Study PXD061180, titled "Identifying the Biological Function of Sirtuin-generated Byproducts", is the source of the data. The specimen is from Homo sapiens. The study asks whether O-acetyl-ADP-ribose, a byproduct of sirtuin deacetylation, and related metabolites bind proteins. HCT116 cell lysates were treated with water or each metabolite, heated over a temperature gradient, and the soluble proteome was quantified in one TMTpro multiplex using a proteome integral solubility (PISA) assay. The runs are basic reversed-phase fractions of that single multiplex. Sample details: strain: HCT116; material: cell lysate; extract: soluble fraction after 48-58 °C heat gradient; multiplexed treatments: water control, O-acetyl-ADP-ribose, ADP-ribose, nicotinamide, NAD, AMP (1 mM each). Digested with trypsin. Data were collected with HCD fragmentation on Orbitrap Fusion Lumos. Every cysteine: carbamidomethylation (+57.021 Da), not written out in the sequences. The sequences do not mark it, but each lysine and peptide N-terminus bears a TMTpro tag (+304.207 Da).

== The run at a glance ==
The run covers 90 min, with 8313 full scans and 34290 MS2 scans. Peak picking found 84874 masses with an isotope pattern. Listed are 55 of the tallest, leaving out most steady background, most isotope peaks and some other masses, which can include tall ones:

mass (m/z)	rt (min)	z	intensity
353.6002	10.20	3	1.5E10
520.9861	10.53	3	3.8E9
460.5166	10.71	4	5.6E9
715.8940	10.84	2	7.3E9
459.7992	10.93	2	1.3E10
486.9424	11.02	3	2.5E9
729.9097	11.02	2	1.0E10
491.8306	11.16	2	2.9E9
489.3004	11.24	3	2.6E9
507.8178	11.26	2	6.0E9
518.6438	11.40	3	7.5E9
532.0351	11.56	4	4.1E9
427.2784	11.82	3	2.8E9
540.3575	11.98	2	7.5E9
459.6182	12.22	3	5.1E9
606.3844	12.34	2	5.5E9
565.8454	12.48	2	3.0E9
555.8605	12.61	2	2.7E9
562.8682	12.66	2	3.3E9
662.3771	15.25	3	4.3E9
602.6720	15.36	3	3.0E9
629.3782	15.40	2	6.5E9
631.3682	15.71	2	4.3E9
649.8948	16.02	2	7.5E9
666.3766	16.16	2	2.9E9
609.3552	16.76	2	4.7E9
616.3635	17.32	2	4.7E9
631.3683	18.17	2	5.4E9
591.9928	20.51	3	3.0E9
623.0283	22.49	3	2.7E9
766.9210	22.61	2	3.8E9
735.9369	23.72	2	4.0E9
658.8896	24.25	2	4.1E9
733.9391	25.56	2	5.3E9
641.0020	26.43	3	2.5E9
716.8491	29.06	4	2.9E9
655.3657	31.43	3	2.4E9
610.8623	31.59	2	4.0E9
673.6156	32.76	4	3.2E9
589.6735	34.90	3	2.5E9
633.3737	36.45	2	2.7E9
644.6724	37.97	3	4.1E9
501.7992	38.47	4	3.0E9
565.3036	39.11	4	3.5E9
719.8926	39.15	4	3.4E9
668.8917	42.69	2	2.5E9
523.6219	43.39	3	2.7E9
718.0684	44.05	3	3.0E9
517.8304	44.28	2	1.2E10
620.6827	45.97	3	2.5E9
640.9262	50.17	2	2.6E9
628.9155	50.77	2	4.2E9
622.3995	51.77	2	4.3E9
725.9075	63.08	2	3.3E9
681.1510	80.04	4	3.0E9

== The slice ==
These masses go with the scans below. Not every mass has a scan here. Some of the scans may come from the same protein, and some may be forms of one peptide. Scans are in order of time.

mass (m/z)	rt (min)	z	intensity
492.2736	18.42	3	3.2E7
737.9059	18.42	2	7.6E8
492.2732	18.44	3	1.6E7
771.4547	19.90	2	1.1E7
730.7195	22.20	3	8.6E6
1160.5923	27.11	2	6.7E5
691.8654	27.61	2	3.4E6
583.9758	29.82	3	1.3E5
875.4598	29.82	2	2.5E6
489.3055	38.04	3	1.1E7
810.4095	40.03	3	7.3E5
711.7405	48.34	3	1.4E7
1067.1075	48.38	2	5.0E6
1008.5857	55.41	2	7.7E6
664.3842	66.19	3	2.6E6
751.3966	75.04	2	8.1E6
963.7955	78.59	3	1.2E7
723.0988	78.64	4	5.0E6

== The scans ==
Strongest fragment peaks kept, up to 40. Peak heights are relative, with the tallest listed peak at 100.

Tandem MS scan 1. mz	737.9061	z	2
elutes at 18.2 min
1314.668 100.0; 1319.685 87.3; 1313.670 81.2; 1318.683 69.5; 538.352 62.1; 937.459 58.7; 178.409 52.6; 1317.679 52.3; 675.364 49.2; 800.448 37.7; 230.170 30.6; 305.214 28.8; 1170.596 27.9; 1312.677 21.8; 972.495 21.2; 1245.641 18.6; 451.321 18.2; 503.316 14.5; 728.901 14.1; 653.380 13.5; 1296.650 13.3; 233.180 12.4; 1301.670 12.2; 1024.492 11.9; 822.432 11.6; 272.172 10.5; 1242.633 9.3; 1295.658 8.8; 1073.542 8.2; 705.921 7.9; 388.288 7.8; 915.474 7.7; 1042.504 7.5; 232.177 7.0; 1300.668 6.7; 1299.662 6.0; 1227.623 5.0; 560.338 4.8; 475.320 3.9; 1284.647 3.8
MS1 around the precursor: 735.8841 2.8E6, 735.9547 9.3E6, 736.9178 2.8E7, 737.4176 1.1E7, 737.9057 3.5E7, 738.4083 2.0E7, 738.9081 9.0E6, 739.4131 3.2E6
Interpretation: PTGDFDSK
Conf.: almost certain
Alternative assignments: none found
Peak labels: 451.321 (y(1)); 538.352 (y(2)); 653.380 (y(3)); 800.448 (y(4)); 915.474 (y(5)); 972.495 (y(6)); 1073.542 (y(7)); 503.316 (b(2)); 560.338 (b(3)); 675.364 (b(4)); 822.432 (b(5)); 937.459 (b(6)); 1024.492 (b(7)); 475.320 (a(2)); 728.901 (p-H2O^2); 305.214 (whole tag)

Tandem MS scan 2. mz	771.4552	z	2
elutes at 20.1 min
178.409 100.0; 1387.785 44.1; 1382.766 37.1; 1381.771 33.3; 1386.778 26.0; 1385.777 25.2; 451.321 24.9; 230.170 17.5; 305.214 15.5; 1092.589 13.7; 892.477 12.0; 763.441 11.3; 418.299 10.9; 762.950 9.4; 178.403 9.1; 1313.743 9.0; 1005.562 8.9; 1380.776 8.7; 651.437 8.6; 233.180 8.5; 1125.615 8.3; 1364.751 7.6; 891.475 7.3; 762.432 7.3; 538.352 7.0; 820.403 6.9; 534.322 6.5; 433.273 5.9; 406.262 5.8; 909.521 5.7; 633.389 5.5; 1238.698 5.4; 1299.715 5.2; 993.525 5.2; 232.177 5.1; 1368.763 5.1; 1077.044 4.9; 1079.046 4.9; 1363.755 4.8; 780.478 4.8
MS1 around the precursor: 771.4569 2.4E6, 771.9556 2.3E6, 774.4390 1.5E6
Interpretation: TQVEELSK
Conf.: almost certain
Alternative assignments: none found
Peak labels: 451.321 (y(1)); 538.352 (y(2)); 651.437 (y(3)); 780.478 (y(4)); 909.521 (y(5)); 406.262 (b(1)); 534.322 (b(2)); 633.389 (b(3)); 762.432 (b(4)); 891.475 (b(5)); 305.214 (whole tag)

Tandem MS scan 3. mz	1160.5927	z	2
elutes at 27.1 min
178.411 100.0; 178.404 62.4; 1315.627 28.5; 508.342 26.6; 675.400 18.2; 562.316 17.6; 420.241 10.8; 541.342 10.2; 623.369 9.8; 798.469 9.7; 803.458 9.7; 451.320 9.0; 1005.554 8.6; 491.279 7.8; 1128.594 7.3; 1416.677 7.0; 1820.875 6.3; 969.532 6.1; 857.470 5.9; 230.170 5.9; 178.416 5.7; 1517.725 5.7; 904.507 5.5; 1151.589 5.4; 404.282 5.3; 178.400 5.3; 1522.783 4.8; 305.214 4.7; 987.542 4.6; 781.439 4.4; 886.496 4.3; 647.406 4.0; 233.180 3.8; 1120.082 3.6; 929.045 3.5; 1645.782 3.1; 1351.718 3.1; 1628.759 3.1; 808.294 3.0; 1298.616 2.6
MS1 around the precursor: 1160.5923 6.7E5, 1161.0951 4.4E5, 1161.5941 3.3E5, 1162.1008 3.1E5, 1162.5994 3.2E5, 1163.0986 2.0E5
Interpretation: DAAIQTTPSCNSFDGK
Conf.: almost certain
Alternative assignments: none found
Peak labels: 451.320 (y(1)); 508.342 (y(2)); 623.369 (y(3)); 857.470 (y(5)); 1315.627 (y(9)); 1416.677 (y(10)); 1517.725 (y(11)); 1645.782 (y(12)); 420.241 (b(1)); 491.279 (b(2)); 562.316 (b(3)); 675.400 (b(4)); 803.458 (b(5)); 904.507 (b(6)); 1005.554 (b(7)); 1628.759 (y(12)-NH3); 886.496 (b(6)-H2O); 987.542 (b(7)-H2O); 647.406 (a(4)); 1151.589 (p-H2O^2); 305.214 (whole tag)

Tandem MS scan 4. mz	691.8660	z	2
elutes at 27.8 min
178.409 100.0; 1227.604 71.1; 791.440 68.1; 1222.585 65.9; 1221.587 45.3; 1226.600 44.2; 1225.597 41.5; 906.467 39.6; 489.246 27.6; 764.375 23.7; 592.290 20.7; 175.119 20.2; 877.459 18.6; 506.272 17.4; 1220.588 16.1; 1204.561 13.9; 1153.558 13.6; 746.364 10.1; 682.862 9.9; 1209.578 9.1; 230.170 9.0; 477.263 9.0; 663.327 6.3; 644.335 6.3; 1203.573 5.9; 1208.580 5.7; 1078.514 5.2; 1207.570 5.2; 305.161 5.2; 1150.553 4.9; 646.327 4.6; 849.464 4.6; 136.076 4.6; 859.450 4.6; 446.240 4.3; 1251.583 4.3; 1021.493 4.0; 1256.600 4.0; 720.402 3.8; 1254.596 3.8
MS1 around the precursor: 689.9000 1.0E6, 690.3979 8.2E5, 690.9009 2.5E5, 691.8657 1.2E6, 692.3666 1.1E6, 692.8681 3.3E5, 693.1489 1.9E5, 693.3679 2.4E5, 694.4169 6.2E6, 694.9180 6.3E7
Interpretation: GDDATLPSFR
Conf.: almost certain
Alternative assignments: none found
Peak labels: 175.119 (y(1)); 506.272 (y(4)); 720.402 (y(6)); 791.440 (y(7)); 906.467 (y(8)); 1021.493 (y(9)); 477.263 (b(2)); 592.290 (b(3)); 663.327 (b(4)); 764.375 (b(5)); 877.459 (b(6)); 305.161 (y(2)-NH3); 489.246 (y(4)-NH3); 746.364 (b(5)-H2O); 859.450 (b(6)-H2O); 849.464 (a(6)); 682.862 (p-H2O^2)

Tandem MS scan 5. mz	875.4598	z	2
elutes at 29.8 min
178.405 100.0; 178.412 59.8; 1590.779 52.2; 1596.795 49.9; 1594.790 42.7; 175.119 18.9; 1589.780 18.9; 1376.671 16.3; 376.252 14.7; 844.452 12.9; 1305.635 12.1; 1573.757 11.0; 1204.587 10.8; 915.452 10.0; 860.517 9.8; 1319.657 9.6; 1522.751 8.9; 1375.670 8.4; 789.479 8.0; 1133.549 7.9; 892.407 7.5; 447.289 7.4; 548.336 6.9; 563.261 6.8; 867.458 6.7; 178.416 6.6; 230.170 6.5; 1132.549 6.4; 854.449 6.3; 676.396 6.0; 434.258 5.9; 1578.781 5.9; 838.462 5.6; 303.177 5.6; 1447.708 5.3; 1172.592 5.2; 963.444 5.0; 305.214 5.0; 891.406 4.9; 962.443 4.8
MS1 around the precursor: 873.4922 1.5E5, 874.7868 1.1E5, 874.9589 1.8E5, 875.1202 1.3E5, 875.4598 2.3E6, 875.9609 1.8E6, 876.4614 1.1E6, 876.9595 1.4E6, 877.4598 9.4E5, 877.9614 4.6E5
Interpretation: AATAGLAPTELCDR
Conf.: highly likely
Alternative assignments: none found
Peak labels: 175.119 (y(1)); 563.261 (y(4)); 376.252 (b(1)); 447.289 (b(2)); 548.336 (b(3)); 676.396 (b(5)); 789.479 (b(6)); 860.517 (b(7)); 305.214 (whole tag)

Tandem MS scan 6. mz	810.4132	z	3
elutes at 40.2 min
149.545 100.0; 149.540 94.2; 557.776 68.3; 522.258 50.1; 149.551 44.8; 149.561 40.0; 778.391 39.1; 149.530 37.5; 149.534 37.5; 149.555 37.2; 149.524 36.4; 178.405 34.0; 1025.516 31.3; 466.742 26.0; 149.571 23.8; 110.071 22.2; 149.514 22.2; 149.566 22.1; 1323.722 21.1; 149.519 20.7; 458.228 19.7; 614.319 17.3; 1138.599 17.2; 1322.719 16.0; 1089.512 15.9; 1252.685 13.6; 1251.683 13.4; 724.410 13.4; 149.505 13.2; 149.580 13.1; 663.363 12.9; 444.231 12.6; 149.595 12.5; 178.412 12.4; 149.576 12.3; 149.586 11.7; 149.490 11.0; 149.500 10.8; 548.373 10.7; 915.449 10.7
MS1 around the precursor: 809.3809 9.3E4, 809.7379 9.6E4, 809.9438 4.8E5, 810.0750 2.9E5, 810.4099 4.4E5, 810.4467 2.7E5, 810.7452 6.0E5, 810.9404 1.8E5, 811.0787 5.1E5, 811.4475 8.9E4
Interpretation: TAADDHQALIWDIQQM(ox)PR
Conf.: more likely than not
Alternative assignments: none found
Peak labels: 1089.512 (y(8)); 663.363 (b(4)); 778.391 (b(5)); 915.449 (b(6)); 458.228 (b(6)^2); 522.258 (b(7)^2); 557.776 (b(8)^2); 614.319 (b(9)^2); 724.410 (y(6)-CH4SO); 1025.516 (y(8)-CH4SO); 1138.599 (y(9)-CH4SO); 1251.683 (y(10)-CH4SO); 1322.719 (y(11)-CH4SO); 110.071 (imm(H)); 1252.685 (y(10)-CH4SO+i); 1323.722 (y(11)-CH4SO+i)

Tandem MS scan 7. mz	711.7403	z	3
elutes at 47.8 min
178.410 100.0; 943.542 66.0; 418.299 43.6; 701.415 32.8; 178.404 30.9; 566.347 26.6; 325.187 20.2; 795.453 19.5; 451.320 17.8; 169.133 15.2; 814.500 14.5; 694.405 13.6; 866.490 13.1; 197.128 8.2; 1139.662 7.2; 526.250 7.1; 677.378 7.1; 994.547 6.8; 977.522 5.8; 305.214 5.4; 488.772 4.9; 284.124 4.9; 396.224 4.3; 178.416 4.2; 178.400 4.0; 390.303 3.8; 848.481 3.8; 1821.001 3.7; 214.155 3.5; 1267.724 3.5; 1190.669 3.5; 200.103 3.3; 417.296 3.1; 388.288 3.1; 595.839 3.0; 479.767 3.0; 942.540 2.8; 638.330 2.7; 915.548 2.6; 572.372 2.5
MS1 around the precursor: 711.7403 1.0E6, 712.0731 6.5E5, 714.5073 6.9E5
Interpretation: LPGELEPVQATQN(deam)K
Conf.: almost certain
Alternative assignments: none found
Peak labels: 451.320 (y(1)); 566.347 (y(2)); 694.405 (y(3)); 795.453 (y(4)); 866.490 (y(5)); 994.547 (y(6)); 1190.669 (y(8)); 595.839 (y(8)^2); 418.299 (b(1)); 572.372 (b(3)); 701.415 (b(4)); 814.500 (b(5)); 943.542 (b(6)); 1139.662 (b(8)); 1267.724 (b(9)); 677.378 (y(3)-NH3); 848.481 (y(5)-H2O); 977.522 (y(6)-NH3); 488.772 (y(6)-H2O^2); 390.303 (a(1)); 915.548 (a(6)); 169.133 (internal PV-CO); 197.128 (internal PV); 200.103 (internal QA); 284.124 (internal PGE); 325.187 (internal PVQ); 396.224 (internal PVQA); 526.250 (internal PGELE); 305.214 (whole tag)

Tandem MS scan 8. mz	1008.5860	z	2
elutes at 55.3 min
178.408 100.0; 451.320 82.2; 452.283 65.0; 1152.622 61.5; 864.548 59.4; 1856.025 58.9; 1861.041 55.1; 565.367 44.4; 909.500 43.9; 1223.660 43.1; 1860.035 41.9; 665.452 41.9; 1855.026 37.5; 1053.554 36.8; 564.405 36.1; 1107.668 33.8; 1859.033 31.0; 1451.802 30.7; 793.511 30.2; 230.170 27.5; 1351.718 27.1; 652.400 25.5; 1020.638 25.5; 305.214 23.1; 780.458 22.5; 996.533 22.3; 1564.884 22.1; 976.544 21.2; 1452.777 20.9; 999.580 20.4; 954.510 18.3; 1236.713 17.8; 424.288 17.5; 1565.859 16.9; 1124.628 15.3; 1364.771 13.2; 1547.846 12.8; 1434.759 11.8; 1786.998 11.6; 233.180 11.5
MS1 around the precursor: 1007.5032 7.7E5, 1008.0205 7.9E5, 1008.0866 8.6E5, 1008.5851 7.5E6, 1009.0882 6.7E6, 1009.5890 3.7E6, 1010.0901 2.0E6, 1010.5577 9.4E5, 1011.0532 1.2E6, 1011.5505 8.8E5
Interpretation: FLSQESGVAQTLK
Conf.: almost certain
Alternative assignments: none found
Peak labels: 451.320 (y(1)); 564.405 (y(2)); 665.452 (y(3)); 793.511 (y(4)); 864.548 (y(5)); 1020.638 (y(7)); 1107.668 (y(8)); 1236.713 (y(9)); 1364.771 (y(10)); 1451.802 (y(11)); 1564.884 (y(12)); 452.283 (b(1)); 565.367 (b(2)); 652.400 (b(3)); 780.458 (b(4)); 909.500 (b(5)); 996.533 (b(6)); 1053.554 (b(7)); 1152.622 (b(8)); 1223.660 (b(9)); 1351.718 (b(10)); 1452.777 (b(11)); 1565.859 (b(12)); 1434.759 (b(11)-H2O); 1547.846 (b(12)-H2O); 424.288 (a(1)); 1124.628 (a(8)); 999.580 (p-H2O^2); 305.214 (whole tag)

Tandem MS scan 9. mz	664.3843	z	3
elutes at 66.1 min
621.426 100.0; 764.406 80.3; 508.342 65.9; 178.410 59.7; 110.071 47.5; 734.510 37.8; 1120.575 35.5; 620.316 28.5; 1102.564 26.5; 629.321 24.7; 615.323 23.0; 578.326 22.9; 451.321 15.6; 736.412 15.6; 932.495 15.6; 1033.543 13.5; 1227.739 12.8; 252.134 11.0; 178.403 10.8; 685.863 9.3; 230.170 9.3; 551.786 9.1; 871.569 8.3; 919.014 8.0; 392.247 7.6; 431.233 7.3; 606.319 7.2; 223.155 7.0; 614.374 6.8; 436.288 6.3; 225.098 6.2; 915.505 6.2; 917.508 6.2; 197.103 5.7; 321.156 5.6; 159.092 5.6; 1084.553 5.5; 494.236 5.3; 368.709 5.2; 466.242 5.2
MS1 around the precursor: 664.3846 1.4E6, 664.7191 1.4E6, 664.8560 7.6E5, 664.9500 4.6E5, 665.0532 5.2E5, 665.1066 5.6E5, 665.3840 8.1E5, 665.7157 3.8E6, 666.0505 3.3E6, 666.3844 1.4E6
Interpretation: SWWPATSHIIGK
Conf.: almost certain
Alternative assignments: none found
Peak labels: 451.321 (y(1)); 508.342 (y(2)); 621.426 (y(3)); 734.510 (y(4)); 871.569 (y(5)); 436.288 (y(5)^2); 1227.739 (y(9)); 614.374 (y(9)^2); 392.247 (b(1)); 578.326 (b(2)); 764.406 (b(3)); 932.495 (b(5)); 1033.543 (b(6)); 1120.575 (b(7)); 629.321 (b(8)^2); 685.863 (b(9)^2); 1102.564 (b(7)-H2O); 620.316 (b(8)-H2O^2); 736.412 (a(3)); 197.103 (internal SH-CO); 225.098 (internal SH); 494.236 (internal PATSH); 110.071 (imm(H)); 159.092 (imm(W))

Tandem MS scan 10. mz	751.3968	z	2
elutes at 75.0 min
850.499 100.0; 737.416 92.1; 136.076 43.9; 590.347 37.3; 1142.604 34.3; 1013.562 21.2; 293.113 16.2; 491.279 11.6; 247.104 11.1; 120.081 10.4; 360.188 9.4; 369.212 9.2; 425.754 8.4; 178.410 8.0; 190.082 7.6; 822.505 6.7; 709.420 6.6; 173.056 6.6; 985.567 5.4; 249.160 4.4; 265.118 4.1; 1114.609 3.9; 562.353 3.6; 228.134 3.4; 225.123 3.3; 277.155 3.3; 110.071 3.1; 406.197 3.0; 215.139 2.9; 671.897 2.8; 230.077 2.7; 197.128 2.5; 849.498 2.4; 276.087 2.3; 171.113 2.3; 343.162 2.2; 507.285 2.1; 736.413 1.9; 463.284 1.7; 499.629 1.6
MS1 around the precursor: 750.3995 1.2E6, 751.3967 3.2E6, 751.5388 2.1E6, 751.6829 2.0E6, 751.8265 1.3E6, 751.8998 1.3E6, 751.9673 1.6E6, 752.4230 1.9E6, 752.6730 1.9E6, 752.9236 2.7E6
Interpretation: GEVFLYEIGGN
Conf.: almost certain
Alternative assignments: none found
Peak labels: 190.082 (y(2)); 247.104 (y(3)); 360.188 (y(4)); 491.279 (b(2)); 590.347 (b(3)); 737.416 (b(4)); 850.499 (b(5)); 1013.562 (b(6)); 1142.604 (b(7)); 173.056 (y(2)-NH3); 230.077 (y(3)-NH3); 343.162 (y(4)-NH3); 463.284 (a(2)); 562.353 (a(3)); 709.420 (a(4)); 822.505 (a(5)); 985.567 (a(6)); 1114.609 (a(7)); 171.113 (internal IG); 228.134 (internal IGG); 249.160 (internal LY-CO); 265.118 (internal YE-CO); 277.155 (internal LY); 293.113 (internal YE); 406.197 (internal LYE); 120.081 (imm(F)); 136.076 (imm(Y))

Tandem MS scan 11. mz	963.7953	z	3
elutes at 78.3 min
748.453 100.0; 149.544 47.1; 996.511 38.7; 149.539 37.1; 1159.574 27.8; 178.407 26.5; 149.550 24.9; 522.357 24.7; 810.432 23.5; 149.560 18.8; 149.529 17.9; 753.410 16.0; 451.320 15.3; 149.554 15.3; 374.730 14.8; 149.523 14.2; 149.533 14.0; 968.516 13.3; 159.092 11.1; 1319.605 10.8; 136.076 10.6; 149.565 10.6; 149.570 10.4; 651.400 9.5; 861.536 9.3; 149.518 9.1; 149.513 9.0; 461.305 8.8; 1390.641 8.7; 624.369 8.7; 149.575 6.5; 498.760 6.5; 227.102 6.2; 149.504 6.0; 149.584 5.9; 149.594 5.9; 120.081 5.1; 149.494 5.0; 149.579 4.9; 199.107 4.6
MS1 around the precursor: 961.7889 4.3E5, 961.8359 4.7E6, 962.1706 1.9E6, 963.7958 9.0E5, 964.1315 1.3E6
Interpretation: GVYEGWYCASDECFLPEAK
Conf.: almost certain
Alternative assignments: none found
Peak labels: 451.320 (y(1)); 522.357 (y(2)); 651.400 (y(3)); 748.453 (y(4)); 374.730 (y(4)^2); 861.536 (y(5)); 461.305 (b(2)); 624.369 (b(3)); 753.410 (b(4)); 810.432 (b(5)); 996.511 (b(6)); 1159.574 (b(7)); 1319.605 (b(8)); 1390.641 (b(9)); 968.516 (a(6)); 199.107 (internal PE-CO); 227.102 (internal PE); 120.081 (imm(F)); 136.076 (imm(Y)); 159.092 (imm(W))

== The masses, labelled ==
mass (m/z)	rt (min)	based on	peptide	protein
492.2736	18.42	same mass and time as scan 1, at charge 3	PTGDFDSK	EIF3G
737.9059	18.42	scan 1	PTGDFDSK	EIF3G
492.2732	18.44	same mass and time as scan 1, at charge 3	PTGDFDSK	EIF3G
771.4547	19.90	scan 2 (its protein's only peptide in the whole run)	TQVEELSK	AGGF1 (rests on one peptide)
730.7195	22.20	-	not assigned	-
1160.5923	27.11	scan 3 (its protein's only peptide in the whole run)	DAAIQTTPSCNSFDGK	COBLL1 (rests on one peptide)
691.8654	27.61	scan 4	GDDATLPSFR	ARHGAP18
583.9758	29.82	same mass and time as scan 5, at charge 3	AATAGLAPTELCDR	MARS2
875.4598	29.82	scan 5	AATAGLAPTELCDR	MARS2
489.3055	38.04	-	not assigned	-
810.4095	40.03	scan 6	TAADDHQALIWDIQQM(ox)PR (uncertain)	DCAF7, if the peptide is right
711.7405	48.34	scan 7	LPGELEPVQATQN(deam)K	EIF3G
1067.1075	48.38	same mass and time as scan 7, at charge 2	LPGELEPVQATQN(deam)K	EIF3G
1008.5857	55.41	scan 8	FLSQESGVAQTLK	ARHGAP18
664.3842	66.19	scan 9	SWWPATSHIIGK	MARS2
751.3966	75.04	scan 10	GEVFLYEIGGN	ARHGAP18
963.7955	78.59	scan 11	GVYEGWYCASDECFLPEAK	MARS2
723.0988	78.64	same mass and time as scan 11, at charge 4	GVYEGWYCASDECFLPEAK	MARS2

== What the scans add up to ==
- Scans 1 and 7: 2 peptides of Eukaryotic translation initiation factor 3 subunit G (EIF3G, O75821). These scans cover residues 2-9 and 196-209 of its 320 residues.
- Scans 4, 8 and 10: 3 peptides of Rho GTPase-activating protein 18 (ARHGAP18, Q8N392). These scans cover residues 256-265, 608-620 and 622-632 of its 663 residues.
- Scans 5, 9 and 11: 3 peptides of Methionine--tRNA ligase, mitochondrial (MARS2, Q96GW9). These scans cover residues 103-116, 163-181 and 299-310 of its 593 residues.